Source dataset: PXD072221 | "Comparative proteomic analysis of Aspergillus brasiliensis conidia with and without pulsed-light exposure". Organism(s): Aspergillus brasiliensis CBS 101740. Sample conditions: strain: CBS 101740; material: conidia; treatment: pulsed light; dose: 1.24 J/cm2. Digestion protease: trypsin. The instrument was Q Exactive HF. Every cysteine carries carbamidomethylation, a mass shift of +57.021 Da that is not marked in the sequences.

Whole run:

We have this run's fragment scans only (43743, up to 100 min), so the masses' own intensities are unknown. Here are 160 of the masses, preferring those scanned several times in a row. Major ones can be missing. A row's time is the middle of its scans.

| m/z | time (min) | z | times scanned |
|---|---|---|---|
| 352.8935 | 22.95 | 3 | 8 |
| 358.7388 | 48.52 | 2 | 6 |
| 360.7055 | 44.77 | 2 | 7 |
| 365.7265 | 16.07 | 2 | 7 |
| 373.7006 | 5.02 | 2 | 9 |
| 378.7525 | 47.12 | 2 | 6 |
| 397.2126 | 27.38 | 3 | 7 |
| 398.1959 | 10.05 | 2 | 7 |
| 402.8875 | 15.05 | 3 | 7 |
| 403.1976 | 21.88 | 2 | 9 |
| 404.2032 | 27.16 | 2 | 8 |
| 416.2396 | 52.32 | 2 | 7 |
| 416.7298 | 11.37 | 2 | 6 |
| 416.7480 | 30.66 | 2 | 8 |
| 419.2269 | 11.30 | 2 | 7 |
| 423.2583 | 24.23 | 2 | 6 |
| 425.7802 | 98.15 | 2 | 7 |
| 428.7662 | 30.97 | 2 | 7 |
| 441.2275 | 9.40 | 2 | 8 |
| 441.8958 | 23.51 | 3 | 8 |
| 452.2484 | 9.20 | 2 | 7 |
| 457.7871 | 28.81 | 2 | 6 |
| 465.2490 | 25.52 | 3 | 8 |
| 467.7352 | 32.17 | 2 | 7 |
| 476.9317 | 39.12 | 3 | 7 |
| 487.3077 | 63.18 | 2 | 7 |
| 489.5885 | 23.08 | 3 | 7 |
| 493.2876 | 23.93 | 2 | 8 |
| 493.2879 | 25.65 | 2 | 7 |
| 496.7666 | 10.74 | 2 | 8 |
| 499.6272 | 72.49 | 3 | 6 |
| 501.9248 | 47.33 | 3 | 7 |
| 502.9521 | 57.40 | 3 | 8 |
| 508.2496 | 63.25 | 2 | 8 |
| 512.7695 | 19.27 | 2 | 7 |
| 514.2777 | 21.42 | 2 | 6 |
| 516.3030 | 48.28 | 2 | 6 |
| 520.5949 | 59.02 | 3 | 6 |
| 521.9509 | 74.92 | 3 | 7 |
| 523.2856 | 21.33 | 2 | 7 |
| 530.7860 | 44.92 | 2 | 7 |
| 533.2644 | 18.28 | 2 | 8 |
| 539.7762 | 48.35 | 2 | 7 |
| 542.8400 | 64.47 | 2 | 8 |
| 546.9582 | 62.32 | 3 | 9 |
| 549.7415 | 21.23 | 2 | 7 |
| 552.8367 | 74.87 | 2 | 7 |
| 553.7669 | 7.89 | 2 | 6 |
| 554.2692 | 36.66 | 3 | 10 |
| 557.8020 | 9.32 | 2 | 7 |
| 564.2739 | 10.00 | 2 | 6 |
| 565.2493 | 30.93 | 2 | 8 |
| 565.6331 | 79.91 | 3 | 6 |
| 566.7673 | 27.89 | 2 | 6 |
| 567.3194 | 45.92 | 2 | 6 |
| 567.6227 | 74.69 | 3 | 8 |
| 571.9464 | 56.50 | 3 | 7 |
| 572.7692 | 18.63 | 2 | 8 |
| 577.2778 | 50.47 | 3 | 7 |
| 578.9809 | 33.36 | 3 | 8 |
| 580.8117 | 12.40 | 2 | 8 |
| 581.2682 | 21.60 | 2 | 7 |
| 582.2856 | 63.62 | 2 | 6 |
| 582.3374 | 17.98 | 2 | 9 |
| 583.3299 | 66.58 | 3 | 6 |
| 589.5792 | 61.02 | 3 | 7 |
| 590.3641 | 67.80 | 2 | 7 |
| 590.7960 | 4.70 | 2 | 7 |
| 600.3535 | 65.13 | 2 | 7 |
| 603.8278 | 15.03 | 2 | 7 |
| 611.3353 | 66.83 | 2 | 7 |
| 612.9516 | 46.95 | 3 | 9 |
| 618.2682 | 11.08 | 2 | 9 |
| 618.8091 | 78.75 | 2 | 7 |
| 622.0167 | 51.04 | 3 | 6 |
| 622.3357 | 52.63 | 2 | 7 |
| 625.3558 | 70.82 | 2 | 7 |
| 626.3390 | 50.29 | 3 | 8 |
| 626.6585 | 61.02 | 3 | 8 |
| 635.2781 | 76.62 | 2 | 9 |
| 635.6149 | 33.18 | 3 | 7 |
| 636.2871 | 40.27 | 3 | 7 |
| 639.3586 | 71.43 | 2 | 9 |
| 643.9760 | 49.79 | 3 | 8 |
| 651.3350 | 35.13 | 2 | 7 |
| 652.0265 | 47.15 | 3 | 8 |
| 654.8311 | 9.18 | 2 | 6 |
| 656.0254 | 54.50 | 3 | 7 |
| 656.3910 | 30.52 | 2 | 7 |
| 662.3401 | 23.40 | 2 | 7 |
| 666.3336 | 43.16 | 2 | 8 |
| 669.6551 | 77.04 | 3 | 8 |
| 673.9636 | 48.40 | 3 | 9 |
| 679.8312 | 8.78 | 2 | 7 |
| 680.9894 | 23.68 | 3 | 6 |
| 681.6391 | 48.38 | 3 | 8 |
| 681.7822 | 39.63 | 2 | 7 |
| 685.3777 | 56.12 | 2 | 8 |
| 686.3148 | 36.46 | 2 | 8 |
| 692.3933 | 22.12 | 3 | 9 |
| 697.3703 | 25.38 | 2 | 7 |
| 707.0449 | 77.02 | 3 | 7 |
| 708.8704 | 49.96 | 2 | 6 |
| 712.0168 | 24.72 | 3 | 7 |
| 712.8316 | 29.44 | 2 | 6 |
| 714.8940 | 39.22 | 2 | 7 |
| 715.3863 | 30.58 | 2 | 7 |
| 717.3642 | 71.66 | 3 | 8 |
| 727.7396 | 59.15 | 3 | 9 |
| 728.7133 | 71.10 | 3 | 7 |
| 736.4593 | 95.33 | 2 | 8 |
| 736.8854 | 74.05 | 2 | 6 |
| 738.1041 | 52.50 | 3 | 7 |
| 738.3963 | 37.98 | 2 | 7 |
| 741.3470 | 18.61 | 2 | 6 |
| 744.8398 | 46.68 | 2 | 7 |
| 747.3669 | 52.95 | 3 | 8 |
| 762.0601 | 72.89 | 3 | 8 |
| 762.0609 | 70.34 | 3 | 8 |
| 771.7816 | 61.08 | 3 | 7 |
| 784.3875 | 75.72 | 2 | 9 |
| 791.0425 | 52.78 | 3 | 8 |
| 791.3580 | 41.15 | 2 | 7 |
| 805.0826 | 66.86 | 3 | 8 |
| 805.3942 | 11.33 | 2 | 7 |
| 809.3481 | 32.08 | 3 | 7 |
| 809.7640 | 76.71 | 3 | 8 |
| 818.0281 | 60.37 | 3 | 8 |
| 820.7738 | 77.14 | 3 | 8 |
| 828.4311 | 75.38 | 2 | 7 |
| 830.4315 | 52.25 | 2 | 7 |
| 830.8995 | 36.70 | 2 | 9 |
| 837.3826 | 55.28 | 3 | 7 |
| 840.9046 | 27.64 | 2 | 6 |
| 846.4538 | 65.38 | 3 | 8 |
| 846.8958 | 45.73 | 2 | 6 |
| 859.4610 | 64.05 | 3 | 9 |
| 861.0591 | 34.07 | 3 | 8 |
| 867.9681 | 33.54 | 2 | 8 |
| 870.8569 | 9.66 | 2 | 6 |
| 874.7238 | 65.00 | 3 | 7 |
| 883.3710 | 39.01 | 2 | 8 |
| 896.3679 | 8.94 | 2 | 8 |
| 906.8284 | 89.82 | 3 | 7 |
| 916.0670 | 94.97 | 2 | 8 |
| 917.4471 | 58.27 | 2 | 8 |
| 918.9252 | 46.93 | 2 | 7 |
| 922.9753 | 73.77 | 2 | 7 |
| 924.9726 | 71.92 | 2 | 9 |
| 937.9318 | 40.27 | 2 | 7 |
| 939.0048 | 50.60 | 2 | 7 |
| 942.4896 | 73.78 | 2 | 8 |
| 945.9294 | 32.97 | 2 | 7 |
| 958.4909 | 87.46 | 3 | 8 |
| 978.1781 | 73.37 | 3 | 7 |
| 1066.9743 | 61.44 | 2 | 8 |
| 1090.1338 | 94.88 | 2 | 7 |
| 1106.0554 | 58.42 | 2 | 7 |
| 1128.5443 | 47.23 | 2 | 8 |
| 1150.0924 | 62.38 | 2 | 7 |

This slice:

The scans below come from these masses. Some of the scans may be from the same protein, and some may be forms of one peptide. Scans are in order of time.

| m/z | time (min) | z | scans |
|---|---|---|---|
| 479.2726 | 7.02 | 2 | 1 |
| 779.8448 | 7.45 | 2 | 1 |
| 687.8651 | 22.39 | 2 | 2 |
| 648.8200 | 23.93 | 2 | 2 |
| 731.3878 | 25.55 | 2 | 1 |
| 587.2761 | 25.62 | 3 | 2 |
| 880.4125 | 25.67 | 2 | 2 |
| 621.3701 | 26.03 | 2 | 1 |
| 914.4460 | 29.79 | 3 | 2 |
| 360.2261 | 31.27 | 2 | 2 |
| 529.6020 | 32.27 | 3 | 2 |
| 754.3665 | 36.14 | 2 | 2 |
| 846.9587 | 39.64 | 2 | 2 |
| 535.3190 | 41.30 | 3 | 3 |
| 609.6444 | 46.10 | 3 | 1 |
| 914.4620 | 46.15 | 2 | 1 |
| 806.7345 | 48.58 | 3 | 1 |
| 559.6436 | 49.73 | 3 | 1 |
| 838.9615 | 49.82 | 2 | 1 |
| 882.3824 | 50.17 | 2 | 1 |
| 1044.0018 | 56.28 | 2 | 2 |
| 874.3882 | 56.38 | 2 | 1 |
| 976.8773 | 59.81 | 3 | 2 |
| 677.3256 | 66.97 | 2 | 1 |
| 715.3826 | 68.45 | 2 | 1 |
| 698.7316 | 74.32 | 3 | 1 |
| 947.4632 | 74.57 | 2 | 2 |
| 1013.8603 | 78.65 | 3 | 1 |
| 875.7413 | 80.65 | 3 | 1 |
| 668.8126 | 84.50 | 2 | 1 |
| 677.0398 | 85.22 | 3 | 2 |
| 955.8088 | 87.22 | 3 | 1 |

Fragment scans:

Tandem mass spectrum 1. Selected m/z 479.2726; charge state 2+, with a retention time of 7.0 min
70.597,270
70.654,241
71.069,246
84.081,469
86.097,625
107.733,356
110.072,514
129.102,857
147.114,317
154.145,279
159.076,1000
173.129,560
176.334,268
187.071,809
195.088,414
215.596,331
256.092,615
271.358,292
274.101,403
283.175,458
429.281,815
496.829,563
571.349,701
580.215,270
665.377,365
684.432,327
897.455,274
Assignments: {"84.08": "K-NH3 immonium", "86.10": "L/I immonium", "129.10": "y1-H2O+", "147.11": "y1+", "159.08": "a2+", "187.07": "b2+", "256.09": "b3-H2O+", "274.10": "b3+", "283.18": "internal-PGK", "429.28": "y4+", "571.35": "y6+", "684.43": "y7+"}
Top candidate: DASLAAPGKK
Posterior probability: 0.99

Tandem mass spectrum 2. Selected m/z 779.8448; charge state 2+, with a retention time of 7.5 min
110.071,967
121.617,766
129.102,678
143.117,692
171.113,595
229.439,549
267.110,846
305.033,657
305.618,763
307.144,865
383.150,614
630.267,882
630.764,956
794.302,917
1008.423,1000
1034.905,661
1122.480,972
Assignments: {"110.07": "H immonium", "129.10": "y1-H2O+", "143.12": "a2+", "171.11": "b2+", "267.11": "internal-EH", "307.14": "y2+", "630.27": "y10++", "630.76": "y10++ isotope", "794.30": "y6+", "1008.42": "y8+", "1122.48": "y9+"}
Top candidate: AVEHNTLDENECK
Posterior probability: 0.99

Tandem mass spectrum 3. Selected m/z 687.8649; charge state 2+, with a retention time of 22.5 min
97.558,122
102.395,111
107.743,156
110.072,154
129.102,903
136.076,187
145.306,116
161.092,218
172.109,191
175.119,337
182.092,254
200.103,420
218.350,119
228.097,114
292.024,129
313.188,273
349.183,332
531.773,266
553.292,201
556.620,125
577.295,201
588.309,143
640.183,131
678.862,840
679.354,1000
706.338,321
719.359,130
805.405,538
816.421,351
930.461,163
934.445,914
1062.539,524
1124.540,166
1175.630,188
Assignments: {"172.11": "a2+", "175.12": "y1+", "182.09": "b2-H2O+", "200.10": "b2+", "313.19": "b3+", "349.18": "y3+", "531.77": "y9++", "553.29": "b5-NH3+", "577.30": "y5+", "588.31": "y10++", "678.86": "precursor-H2O++", "679.35": "precursor-NH3++", "706.34": "y6+", "805.41": "y7+", "934.45": "y8+", "1062.54": "y9+", "1175.63": "y10+"}
Top candidate: QALKEVELDSSR
Posterior probability: 0.99

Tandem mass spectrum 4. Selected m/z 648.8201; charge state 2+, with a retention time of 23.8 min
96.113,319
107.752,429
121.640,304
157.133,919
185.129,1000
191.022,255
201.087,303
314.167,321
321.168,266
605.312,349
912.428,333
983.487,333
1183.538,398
Assignments: {"157.13": "a2+", "185.13": "b2+", "201.09": "internal-AE", "314.17": "b3+", "605.31": "y5+", "912.43": "y8+", "983.49": "y9+", "1183.54": "y11+"}
Top candidate: IAEAGSYTVEEK
Posterior probability: 0.90

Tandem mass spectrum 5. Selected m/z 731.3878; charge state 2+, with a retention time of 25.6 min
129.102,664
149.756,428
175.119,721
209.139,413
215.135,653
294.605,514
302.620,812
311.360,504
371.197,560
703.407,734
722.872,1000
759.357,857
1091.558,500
Assignments: {"175.12": "y1+", "371.20": "b3+", "703.41": "y6+", "722.87": "precursor-NH3++", "759.36": "b7+", "1091.56": "y10+"}
Top candidate: VRDATTDIQSSLR
Posterior probability: 0.90

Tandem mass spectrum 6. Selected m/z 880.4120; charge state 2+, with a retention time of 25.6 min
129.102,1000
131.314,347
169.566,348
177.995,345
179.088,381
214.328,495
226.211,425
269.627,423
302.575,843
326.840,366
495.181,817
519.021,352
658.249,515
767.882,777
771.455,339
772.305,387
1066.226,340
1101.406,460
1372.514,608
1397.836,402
Assignments: {"129.10": "y1-H2O+", "495.18": "b4+", "658.25": "b5+", "772.31": "b6+", "1101.41": "b9+", "1372.51": "b12+"}
Top candidate: [Acetyl]-ADEHYNAEEAAEIKK
Posterior probability: 0.90

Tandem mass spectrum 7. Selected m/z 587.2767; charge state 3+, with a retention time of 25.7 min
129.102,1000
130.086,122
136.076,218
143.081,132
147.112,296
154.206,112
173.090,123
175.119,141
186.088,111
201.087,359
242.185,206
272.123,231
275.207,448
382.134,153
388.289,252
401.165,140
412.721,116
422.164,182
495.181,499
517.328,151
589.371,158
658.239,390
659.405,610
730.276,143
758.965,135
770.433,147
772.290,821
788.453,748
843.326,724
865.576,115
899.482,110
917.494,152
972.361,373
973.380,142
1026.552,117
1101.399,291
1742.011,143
Same neutral mass as scan 6, in a different charge state and at about the same time. Recurring here: scan 6's b4+, b5+, b6+ and b9+.
Assignments: {"129.10": "y1-H2O+", "130.09": "y1-NH3+", "136.08": "Y immonium", "143.08": "internal-AA", "147.11": "y1+", "186.09": "internal-NA", "201.09": "a2+", "242.19": "internal-IK", "272.12": "internal-EAA", "275.21": "y2+", "382.13": "internal-DEH", "388.29": "y3+", "401.17": "internal-AEEA", "422.16": "b7++", "495.18": "b4+", "517.33": "y4+", "658.24": "b5+", "659.41": "y6+", "770.43": "y7-H2O+", "772.29": "b6+", "788.45": "y7+", "843.33": "b7+", "899.48": "y8-H2O+", "917.49": "y8+", "972.36": "b8+", "1101.40": "b9+"}
Top candidate: [Acetyl]-ADEHYNAEEAAEIKK
Posterior probability: 0.99

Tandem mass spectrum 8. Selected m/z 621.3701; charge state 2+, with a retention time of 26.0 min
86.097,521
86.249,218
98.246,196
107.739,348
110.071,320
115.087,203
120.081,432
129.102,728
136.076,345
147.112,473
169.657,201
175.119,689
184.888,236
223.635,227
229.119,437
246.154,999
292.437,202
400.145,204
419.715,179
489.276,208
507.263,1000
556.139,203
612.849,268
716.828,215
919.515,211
Assignments: nothing assigned
Top candidate: not identified

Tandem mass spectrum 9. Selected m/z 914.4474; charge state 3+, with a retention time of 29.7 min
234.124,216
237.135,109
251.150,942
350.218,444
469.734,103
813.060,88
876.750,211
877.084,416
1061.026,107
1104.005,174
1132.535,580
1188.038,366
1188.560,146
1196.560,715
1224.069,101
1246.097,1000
Assignments: {"237.14": "internal-HV", "251.15": "b2+", "350.22": "b3+", "469.73": "y7++", "876.75": "y23+++", "877.08": "y23+++ isotope", "1104.01": "y19++", "1132.54": "y20++", "1188.04": "y21-NH3++", "1196.56": "y21++", "1246.10": "y22++"}
Top candidate: IHVQGSSANVTHTINEDERTEFTR
Posterior probability: 0.60

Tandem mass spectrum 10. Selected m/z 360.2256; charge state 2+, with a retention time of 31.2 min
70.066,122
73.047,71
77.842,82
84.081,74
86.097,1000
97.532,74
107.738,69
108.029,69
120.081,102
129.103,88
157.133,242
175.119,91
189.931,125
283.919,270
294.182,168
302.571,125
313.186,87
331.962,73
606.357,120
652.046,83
Assignments: {"84.08": "K-NH3 immonium", "86.10": "L/I immonium", "120.08": "F immonium", "129.10": "y1-H2O+", "157.13": "a2+", "294.18": "y2+", "313.19": "b4+", "606.36": "y6+"}
Top candidate: IAGAIFK
Posterior probability: 0.50

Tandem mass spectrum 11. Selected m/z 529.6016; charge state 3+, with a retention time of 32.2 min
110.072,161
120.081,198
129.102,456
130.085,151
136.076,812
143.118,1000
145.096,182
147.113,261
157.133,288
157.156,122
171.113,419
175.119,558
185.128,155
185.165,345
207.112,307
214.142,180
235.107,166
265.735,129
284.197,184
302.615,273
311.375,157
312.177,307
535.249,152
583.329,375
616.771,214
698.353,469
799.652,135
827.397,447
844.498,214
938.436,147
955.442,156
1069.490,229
Assignments: {"110.07": "H immonium", "136.08": "Y immonium", "143.12": "a2+", "157.13": "internal-IA-CO", "171.11": "b2+", "175.12": "y1+", "185.13": "internal-IA", "207.11": "internal-AY-CO", "235.11": "internal-AY", "284.20": "b3+", "312.18": "y2+", "535.25": "y9++", "583.33": "y5+", "698.35": "y6+", "827.40": "y7+", "938.44": "y8-NH3+", "955.44": "y8+", "1069.49": "y9+"}
Top candidate: GIIAYNQEDGTLHR
Posterior probability: 0.99

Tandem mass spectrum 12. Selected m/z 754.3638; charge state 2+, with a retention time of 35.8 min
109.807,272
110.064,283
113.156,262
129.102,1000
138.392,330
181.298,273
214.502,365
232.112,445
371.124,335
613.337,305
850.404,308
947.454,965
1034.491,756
Assignments: {"850.40": "y7+", "947.45": "y8+", "1034.49": "y9+"}
Top candidate: TICVSPYGQPTER
Posterior probability: 0.90

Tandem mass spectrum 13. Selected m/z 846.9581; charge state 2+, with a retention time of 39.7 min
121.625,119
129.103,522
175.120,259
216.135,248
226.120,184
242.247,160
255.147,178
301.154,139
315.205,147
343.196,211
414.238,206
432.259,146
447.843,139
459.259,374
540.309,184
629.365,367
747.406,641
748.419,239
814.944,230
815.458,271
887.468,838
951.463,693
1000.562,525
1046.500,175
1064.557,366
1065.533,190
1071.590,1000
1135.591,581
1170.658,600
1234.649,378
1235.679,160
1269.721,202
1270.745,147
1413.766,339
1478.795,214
Assignments: {"175.12": "y1+", "216.14": "b2+", "226.12": "internal-PAG", "255.15": "b3-H2O+", "343.20": "internal-GSVV", "459.26": "b5+", "540.31": "b6-H2O+", "629.37": "b7+", "747.41": "y7+", "951.46": "y9+", "1000.56": "y10-CH4SO+", "1064.56": "y10+", "1071.59": "y11-CH4SO+", "1135.59": "y11+", "1170.66": "y12-CH4SO+", "1234.65": "y12+"}
Top candidate: SKGSVVAIGM[Oxidation]PAGAYLR
Posterior probability: 0.90

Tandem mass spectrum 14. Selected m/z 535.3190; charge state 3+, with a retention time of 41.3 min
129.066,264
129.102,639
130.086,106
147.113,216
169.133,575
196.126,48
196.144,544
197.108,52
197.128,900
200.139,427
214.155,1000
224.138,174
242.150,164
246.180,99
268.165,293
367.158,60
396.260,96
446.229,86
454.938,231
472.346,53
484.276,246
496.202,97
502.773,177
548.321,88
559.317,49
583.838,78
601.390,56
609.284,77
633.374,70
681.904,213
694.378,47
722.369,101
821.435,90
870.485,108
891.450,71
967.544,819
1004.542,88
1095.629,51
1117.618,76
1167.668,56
Assignments: {"129.10": "y1-H2O+", "130.09": "y1-NH3+", "147.11": "y1+", "169.13": "internal-PV-CO", "197.13": "internal-PV", "200.14": "internal-AK", "214.16": "a2+", "224.14": "b2-H2O+", "242.15": "b2+", "246.18": "y2+", "268.17": "internal-PVA", "367.16": "internal-PGPD", "396.26": "internal-PVAK", "454.94": "y13+++", "472.35": "y4+", "484.28": "y9++", "496.20": "internal-PGPDE", "548.32": "y10++", "583.84": "y11++", "601.39": "y5+", "609.28": "internal-PGPDEI", "633.37": "y12++", "681.90": "y13++", "870.49": "y8+", "967.54": "y9+", "1095.63": "y10+"}
Top candidate: QIPVAKPGPDEILVK
Posterior probability: 0.99

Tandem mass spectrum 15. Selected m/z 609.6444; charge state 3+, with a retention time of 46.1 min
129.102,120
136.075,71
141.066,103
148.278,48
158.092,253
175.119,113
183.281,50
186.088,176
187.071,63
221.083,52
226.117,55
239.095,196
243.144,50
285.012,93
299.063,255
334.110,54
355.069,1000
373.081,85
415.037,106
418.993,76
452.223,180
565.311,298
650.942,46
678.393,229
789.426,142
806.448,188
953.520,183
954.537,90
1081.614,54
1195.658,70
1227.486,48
Assignments: {"136.08": "Y immonium", "158.09": "a2+", "175.12": "y1+", "186.09": "b2+", "187.07": "internal-GE", "243.14": "internal-NK", "452.22": "y3+", "565.31": "y4+", "678.39": "y5+", "789.43": "y6-NH3+", "806.45": "y6+", "953.52": "y7+", "1081.61": "y8+", "1195.66": "y9+"}
Top candidate: NAGEM[Oxidation]INKFQILYNR
Posterior probability: 0.99

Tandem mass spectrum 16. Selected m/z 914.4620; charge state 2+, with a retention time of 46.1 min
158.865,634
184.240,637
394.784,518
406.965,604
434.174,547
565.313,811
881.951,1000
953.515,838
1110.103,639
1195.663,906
Assignments: {"565.31": "y4+", "953.52": "y7+", "1195.66": "y9+"}
Top candidate: NAGEM[Oxidation]INKFQILYNR isolated at M+1
Posterior probability: 0.50
Other contenders: N[Deamidated]AGEM[Oxidation]INKFQILYNR [0.10]

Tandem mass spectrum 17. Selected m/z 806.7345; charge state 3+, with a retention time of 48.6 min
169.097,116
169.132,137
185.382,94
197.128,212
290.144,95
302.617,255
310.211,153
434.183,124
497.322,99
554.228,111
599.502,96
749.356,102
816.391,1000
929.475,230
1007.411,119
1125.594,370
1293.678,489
Assignments: {"169.10": "internal-PA", "169.13": "internal-VP-CO", "197.13": "internal-VP", "310.21": "internal-PVL", "816.39": "y9+", "929.48": "y10+", "1007.41": "b10-H2O+", "1125.59": "y12+", "1293.68": "y14+"}
Top candidate: FASM[Oxidation]QSQAASVPAPVLPGNGAGTSR isolated at M+1
Posterior probability: 0.60

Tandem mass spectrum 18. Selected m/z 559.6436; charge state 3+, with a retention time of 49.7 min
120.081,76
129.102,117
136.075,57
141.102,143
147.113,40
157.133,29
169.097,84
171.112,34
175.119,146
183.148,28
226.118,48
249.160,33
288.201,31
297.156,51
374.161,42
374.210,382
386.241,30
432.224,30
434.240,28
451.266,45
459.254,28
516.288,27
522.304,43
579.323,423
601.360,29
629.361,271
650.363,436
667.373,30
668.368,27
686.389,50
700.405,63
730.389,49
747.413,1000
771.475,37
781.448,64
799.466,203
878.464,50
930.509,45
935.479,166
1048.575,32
Compared with scan 13, the neutral mass is about 15.99 Da lighter. The peaks in common include scan 13's b5+, b7+, y1+ and y7+. Shifted by that mass: that scan's y9+ to 935.48.
Assignments: {"136.08": "Y immonium", "141.10": "internal-PA-CO", "169.10": "internal-PA", "171.11": "internal-VA", "175.12": "y1+", "226.12": "internal-PAG", "288.20": "y2+", "297.16": "internal-PAGA", "374.21": "y7++", "434.24": "y3-NH3+", "451.27": "y3+", "459.25": "b5+", "522.30": "y4+", "579.32": "y5+", "629.36": "b7+", "650.36": "y6+", "730.39": "y7-NH3+", "747.41": "y7+", "771.48": "a9+", "781.45": "b9-H2O+", "799.47": "b9+", "878.46": "y8+", "930.51": "b10+", "935.48": "y9+"}
Top candidate: SKGSVVAIGMPAGAYLR
Posterior probability: 0.98

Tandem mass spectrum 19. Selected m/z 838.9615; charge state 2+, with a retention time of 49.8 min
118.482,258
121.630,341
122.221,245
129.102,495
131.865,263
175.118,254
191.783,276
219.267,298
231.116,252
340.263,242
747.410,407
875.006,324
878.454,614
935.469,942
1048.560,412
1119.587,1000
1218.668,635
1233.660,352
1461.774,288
The same neutral mass as scan 18, at another charge and at about the same time. Shared peaks include scan 18's y1+, y7+, y8+ and y9+.
Assignments: {"175.12": "y1+", "747.41": "y7+", "878.45": "y8+", "935.47": "y9+", "1048.56": "y10+", "1119.59": "y11+", "1218.67": "y12+", "1461.77": "y15+"}
Top candidate: SKGSVVAIGMPAGAYLR
Posterior probability: 0.98

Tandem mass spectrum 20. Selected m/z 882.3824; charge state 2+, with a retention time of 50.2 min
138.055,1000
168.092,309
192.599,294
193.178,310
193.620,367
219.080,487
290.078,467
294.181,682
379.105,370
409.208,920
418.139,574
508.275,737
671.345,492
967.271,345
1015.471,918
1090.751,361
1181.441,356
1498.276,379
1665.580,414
Assignments: {"219.08": "b2+", "290.08": "internal-CE", "294.18": "y2+", "379.11": "b3+", "409.21": "y3+", "418.14": "internal-CEQ", "508.28": "y4+", "671.35": "y5+", "1015.47": "y9+"}
Top candidate: AM[Oxidation]CEQLGSEAYVDFK
Posterior probability: 0.99

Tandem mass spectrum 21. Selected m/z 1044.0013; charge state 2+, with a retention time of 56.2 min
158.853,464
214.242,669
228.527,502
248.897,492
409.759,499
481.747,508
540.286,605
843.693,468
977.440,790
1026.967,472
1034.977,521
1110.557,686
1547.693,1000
Assignments: {"540.29": "y4+", "977.44": "b9+", "1034.98": "precursor-H2O++", "1110.56": "y10+", "1547.69": "b15+"}
Top candidate: GSYVGNRQDGVEAVDFFAR
Posterior probability: 0.60

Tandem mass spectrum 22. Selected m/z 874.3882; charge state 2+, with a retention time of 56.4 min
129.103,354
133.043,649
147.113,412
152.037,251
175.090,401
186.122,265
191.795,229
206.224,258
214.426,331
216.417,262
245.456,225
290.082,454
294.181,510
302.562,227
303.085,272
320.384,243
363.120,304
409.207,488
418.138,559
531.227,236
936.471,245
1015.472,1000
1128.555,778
Relative to scan 20, this peptide measures about 15.99 Da lighter. Shared peaks include that scan's y2+, y3+ and y9+. Shifted by that mass: scan 20's b3+ to 363.12.
Assignments: {"129.10": "y1-H2O+", "133.04": "C(cam) immonium", "147.11": "y1+", "175.09": "a2+", "290.08": "internal-CE", "294.18": "y2+", "363.12": "b3+", "409.21": "y3+", "418.14": "internal-CEQ", "1015.47": "y9+", "1128.56": "y10+"}
Top candidate: AMCEQLGSEAYVDFK
Posterior probability: 0.90

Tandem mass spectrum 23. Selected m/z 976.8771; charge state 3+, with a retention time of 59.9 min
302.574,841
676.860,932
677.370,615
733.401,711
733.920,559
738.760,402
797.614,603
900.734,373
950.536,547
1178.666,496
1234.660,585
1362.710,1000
Assignments: {"676.86": "b14++", "733.40": "b15++", "950.54": "y9+", "1234.66": "y13+"}
Top candidate: GLKESGARPGQTVAIVGAGGGLGSLALQYAK isolated at M+2
Posterior probability: 0.60

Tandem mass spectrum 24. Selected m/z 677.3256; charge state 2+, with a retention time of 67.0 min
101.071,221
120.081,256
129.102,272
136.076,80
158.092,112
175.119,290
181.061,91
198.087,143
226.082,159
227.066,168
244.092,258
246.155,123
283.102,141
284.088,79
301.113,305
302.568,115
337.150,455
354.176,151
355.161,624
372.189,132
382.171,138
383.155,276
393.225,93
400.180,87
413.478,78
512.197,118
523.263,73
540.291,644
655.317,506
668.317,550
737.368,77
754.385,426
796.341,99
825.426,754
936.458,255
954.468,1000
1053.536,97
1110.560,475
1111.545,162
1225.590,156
Assignments: {"101.07": "a1+", "120.08": "F immonium", "158.09": "y1-NH3+", "175.12": "y1+", "226.08": "b2-H2O+", "227.07": "b2-NH3+", "244.09": "b2+", "246.16": "y2+", "283.10": "b3-H2O+", "284.09": "b3-NH3+", "301.11": "b3+", "372.19": "a4+", "382.17": "b4-H2O+", "383.16": "b4-NH3+", "393.23": "y3+", "400.18": "b4+", "512.20": "b5-NH3+", "523.26": "y4-NH3+", "540.29": "y4+", "655.32": "y5+", "668.32": "precursor-H2O++", "737.37": "y6-NH3+", "754.39": "y6+", "796.34": "b8-H2O+", "825.43": "y7+", "936.46": "y8-H2O+", "954.47": "y8+", "1053.54": "y9+", "1110.56": "y10+", "1225.59": "y11+"}
Top candidate: QDGVEAVDFFAR
Posterior probability: 0.99

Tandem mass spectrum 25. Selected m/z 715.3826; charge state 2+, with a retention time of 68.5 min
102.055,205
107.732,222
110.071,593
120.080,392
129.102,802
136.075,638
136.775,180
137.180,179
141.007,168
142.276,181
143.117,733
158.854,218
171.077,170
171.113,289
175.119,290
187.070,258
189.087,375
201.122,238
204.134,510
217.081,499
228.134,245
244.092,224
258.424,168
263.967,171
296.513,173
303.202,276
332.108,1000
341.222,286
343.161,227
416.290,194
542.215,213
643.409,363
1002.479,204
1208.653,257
Assignments: {"102.06": "E immonium", "129.10": "y1-H2O+", "189.09": "a2+", "204.13": "y2+", "217.08": "b2+", "303.20": "y3+", "332.11": "b3+", "343.16": "internal-DQV", "416.29": "y4+", "643.41": "y6+"}
Top candidate: SEDLDQVVQLVGK
Posterior probability: 0.90

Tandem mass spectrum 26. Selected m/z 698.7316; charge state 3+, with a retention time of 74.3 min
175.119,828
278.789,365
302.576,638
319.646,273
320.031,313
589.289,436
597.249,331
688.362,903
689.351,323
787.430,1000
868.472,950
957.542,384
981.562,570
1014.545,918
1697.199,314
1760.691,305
Assignments: {"175.12": "y1+", "589.29": "y5+", "688.36": "y6+", "787.43": "y7+", "868.47": "b8+", "957.54": "y9+", "981.56": "b9+", "1014.55": "y10+"}
Top candidate: VVTKVDPELVGGLVVEIGDR
Posterior probability: 0.90

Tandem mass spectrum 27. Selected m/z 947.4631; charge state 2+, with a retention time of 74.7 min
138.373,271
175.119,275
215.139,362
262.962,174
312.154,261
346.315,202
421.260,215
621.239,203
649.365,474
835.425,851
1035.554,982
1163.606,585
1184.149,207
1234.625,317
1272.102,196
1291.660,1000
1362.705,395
Assignments: {"175.12": "y1+", "215.14": "a2+", "312.15": "b3-H2O+", "421.26": "y3+", "649.37": "y5+", "835.43": "y7+", "1035.55": "y9+", "1163.61": "y10+", "1234.63": "y11+", "1291.66": "y12+", "1362.71": "y13+"}
Top candidate: ELSSDAGAQSIADLDFVR
Posterior probability: 0.99

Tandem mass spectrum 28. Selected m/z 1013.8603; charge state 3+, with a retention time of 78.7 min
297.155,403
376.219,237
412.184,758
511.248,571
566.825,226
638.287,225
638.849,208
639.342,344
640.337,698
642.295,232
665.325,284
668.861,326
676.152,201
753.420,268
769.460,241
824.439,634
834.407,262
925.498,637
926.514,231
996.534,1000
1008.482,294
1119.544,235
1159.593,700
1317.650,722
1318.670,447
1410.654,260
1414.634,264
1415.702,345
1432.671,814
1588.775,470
Assignments: {"297.16": "internal-PAQ", "376.22": "y4+", "412.18": "internal-PAQD", "511.25": "internal-PAQDV", "639.34": "internal-PAQDVK", "640.34": "y6+", "665.33": "b7-H2O+", "753.42": "y7+", "824.44": "y8+", "925.50": "y9+", "996.53": "y10+", "1159.59": "y11+", "1317.65": "y13+", "1432.67": "y14+", "1588.78": "y16+"}
Top candidate: ATPAQDVKPPVSLFGVDGTYATALYTASAK
Posterior probability: 0.90

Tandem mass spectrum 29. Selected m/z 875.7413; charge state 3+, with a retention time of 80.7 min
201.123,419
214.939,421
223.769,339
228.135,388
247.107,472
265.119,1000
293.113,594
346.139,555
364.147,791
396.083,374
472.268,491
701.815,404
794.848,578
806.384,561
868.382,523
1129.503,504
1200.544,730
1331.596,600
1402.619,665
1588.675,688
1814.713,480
Assignments: {"201.12": "internal-IS", "228.14": "internal-NL", "265.12": "a2+", "293.11": "b2+", "346.14": "b3-H2O+", "364.15": "b3+", "701.82": "y13++", "794.85": "y14++", "806.38": "y7+", "868.38": "y15++", "1129.50": "y10+", "1200.54": "y11+", "1331.60": "y12+", "1402.62": "y13+", "1588.68": "y14+"}
Top candidate: EYALANNLFWAMAEGHACEISAR isolated at M+1
Posterior probability: 0.90

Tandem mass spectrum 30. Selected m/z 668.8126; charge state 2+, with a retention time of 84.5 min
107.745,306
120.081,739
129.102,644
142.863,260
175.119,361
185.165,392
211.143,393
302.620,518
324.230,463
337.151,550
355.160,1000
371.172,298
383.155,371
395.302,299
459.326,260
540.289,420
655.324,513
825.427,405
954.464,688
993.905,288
Against scan 24, the neutral mass is about 17.03 Da lighter. Shared peaks include scan 24's y1+, y4+, y5+, y7+ and y8+. Moved by the same mass: scan 24's b4+ to 383.16.
Assignments: {"120.08": "F immonium", "175.12": "y1+", "355.16": "a4+", "383.16": "b4+", "540.29": "y4+", "655.32": "y5+", "825.43": "y7+", "954.46": "y8+"}
Top candidate: [Gln->pyro-Glu]-QDGVEAVDFFAR
Posterior probability: 0.90

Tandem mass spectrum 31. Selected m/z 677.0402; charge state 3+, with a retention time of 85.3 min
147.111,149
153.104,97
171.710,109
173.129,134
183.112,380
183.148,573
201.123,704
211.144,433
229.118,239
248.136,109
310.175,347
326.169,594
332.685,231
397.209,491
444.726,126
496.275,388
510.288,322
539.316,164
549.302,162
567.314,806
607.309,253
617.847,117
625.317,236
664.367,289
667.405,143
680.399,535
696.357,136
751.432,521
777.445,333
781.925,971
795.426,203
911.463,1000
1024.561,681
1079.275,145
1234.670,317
Assignments: {"147.11": "y1+", "183.15": "internal-PL-CO", "201.12": "a2+", "211.14": "internal-PL", "229.12": "b2+", "310.18": "y2+", "326.17": "b3+", "397.21": "internal-PLDA", "496.28": "internal-PLDAV", "510.29": "y4+", "567.31": "internal-PLDAVA", "607.31": "b6-H2O+", "617.85": "y11++", "625.32": "b6+", "680.40": "y6+", "751.43": "y7+", "795.43": "b8+", "911.46": "y8+", "1024.56": "y9+", "1234.67": "y11+"}
Top candidate: EVPLDAVAPILCAGITVYK
Posterior probability: 0.95

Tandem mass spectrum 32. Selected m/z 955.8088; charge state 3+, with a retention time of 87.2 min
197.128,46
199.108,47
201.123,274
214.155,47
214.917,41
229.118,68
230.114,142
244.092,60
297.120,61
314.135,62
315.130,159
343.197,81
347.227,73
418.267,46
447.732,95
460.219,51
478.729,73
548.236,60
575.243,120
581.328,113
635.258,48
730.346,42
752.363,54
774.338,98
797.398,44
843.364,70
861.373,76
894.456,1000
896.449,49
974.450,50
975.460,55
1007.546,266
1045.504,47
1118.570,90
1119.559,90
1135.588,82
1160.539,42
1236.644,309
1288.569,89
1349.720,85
Assignments: {"199.11": "internal-PT", "201.12": "a2+", "229.12": "b2+", "230.11": "internal-TQ", "244.09": "internal-DQ", "314.14": "internal-PTD", "315.13": "internal-DAQ", "343.20": "internal-QIT", "347.23": "y3+", "418.27": "y4+", "447.73": "y8++", "460.22": "internal-PTFN", "548.24": "internal-PTDYA", "575.24": "internal-PTFND", "581.33": "y5+", "797.40": "y7+", "894.46": "y8+", "1007.55": "y9+", "1118.57": "y10-NH3+", "1135.59": "y10+", "1236.64": "y11+", "1349.72": "y12+"}
Top candidate: DIPTFNDAQSIADQITQLPTDYASIK
Posterior probability: 0.90

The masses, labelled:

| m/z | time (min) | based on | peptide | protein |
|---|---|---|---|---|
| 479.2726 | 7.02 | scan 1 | DASLAAPGKK | AB hydrolase-1 domain-containing protein (A0A1L9UTB7) |
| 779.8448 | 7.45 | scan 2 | AVEHNTLDENECK | Succinate dehydrogenase [ubiquinone] flavoprotein subunit, mitochondrial (A0A1L9UVK9) |
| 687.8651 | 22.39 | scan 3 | QALKEVELDSSR | Fimbrin (A0A1L9U7G7) |
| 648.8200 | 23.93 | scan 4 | IAEAGSYTVEEK | V-type proton ATPase catalytic subunit A (A0A1L9UVR8) |
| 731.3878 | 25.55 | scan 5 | VRDATTDIQSSLR | V-type proton ATPase catalytic subunit A (A0A1L9UVR8) |
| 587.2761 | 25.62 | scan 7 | [Acetyl]-ADEHYNAEEAAEIKK | 40S ribosomal protein S15 (A0A1L9UJL8) |
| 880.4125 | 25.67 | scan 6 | [Acetyl]-ADEHYNAEEAAEIKK | 40S ribosomal protein S15 (A0A1L9UJL8) |
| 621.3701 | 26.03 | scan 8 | unknown | - |
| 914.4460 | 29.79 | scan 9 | IHVQGSSANVTHTINEDERTEFTR (uncertain) | Fimbrin (A0A1L9U7G7), if the peptide is right |
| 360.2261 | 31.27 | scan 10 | IAGAIFK (uncertain) | AB hydrolase-1 domain-containing protein (A0A1L9UTB7), if the peptide is right |
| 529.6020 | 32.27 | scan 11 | GIIAYNQEDGTLHR | Succinate dehydrogenase [ubiquinone] flavoprotein subunit, mitochondrial (A0A1L9UVK9) |
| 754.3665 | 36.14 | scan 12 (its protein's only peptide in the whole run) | TICVSPYGQPTER | Enoyl reductase (ER) domain-containing protein (A0A1L9UKG5) (rests on one peptide) |
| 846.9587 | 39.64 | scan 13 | SKGSVVAIGM[Oxidation]PAGAYLR | alcohol dehydrogenase (A0A1L9UAX2) |
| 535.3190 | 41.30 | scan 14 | QIPVAKPGPDEILVK | alcohol dehydrogenase (A0A1L9UAX2) |
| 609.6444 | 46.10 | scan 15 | NAGEM[Oxidation]INKFQILYNR | ATP synthase subunit gamma (A0A1L9UTK2) |
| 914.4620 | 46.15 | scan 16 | NAGEM[Oxidation]INKFQILYNR isolated at M+1 (only a guess) | ATP synthase subunit gamma (A0A1L9UTK2), if the peptide is right |
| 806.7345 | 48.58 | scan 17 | FASM[Oxidation]QSQAASVPAPVLPGNGAGTSR isolated at M+1 (uncertain) | Fimbrin (A0A1L9U7G7), if the peptide is right |
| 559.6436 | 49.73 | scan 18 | SKGSVVAIGMPAGAYLR | alcohol dehydrogenase (A0A1L9UAX2) |
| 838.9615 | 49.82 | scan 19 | SKGSVVAIGMPAGAYLR | alcohol dehydrogenase (A0A1L9UAX2) |
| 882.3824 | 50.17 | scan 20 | AM[Oxidation]CEQLGSEAYVDFK | alcohol dehydrogenase (A0A1L9UAX2) |
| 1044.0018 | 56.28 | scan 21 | GSYVGNRQDGVEAVDFFAR (uncertain) | alcohol dehydrogenase (A0A1L9UAX2), if the peptide is right |
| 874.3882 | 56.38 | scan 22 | AMCEQLGSEAYVDFK | alcohol dehydrogenase (A0A1L9UAX2) |
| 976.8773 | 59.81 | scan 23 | GLKESGARPGQTVAIVGAGGGLGSLALQYAK isolated at M+2 (uncertain) | alcohol dehydrogenase (A0A1L9UAX2), if the peptide is right |
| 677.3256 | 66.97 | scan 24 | QDGVEAVDFFAR | alcohol dehydrogenase (A0A1L9UAX2) |
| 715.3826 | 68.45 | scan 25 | SEDLDQVVQLVGK | V-type proton ATPase catalytic subunit A (A0A1L9UVR8) |
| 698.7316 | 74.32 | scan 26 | VVTKVDPELVGGLVVEIGDR | ATP synthase subunit 5, mitochondrial (A0A1L9UXC3) |
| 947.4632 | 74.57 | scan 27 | ELSSDAGAQSIADLDFVR | Succinate dehydrogenase [ubiquinone] flavoprotein subunit, mitochondrial (A0A1L9UVK9) |
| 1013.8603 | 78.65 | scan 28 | ATPAQDVKPPVSLFGVDGTYATALYTASAK | ATP synthase subunit 5, mitochondrial (A0A1L9UXC3) |
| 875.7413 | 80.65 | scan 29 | EYALANNLFWAMAEGHACEISAR isolated at M+1 | ATP synthase subunit gamma (A0A1L9UTK2) |
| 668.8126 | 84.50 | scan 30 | [Gln->pyro-Glu]-QDGVEAVDFFAR | alcohol dehydrogenase (A0A1L9UAX2) |
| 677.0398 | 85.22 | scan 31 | EVPLDAVAPILCAGITVYK | alcohol dehydrogenase (A0A1L9UAX2) |
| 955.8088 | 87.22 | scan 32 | DIPTFNDAQSIADQITQLPTDYASIK | ATP synthase subunit gamma (A0A1L9UTK2) |

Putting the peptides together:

- Scans 2, 11 and 27: 3 peptides of Succinate dehydrogenase [ubiquinone] flavoprotein subunit, mitochondrial (ASPBRDRAFT_71746, A0A1L9UVK9). These scans cover residues 231-244, 482-499 and 625-637 of its 646 residues.
- Scans 4, 5 and 25: 3 peptides of V-type proton ATPase catalytic subunit A (ASPBRDRAFT_116868, A0A1L9UVR8). These scans cover residues 173-184, 480-492 and 558-570 of its 604 residues.
- Scans 13, 14, 18, 19, 20, 22, 24, 30 and 31: 5 peptides of alcohol dehydrogenase (ASPBRDRAFT_58052, A0A1L9UAX2). These scans cover residues 23-37, 143-161, 209-223, 264-280 and 302-313 of its 350 residues. Scans 21 and 23 may belong here too.
- Scans 15, 29 and 32: 3 peptides of ATP synthase subunit gamma (ASPBRDRAFT_52976, A0A1L9UTK2). These scans cover residues 157-182, 228-250 and 260-274 of its 297 residues. Scan 16 may belong here too.
- Scans 26 and 28: 2 peptides of ATP synthase subunit 5, mitochondrial (ASPBRDRAFT_62519, A0A1L9UXC3). These scans cover residues 33-62 and 189-208 of its 229 residues.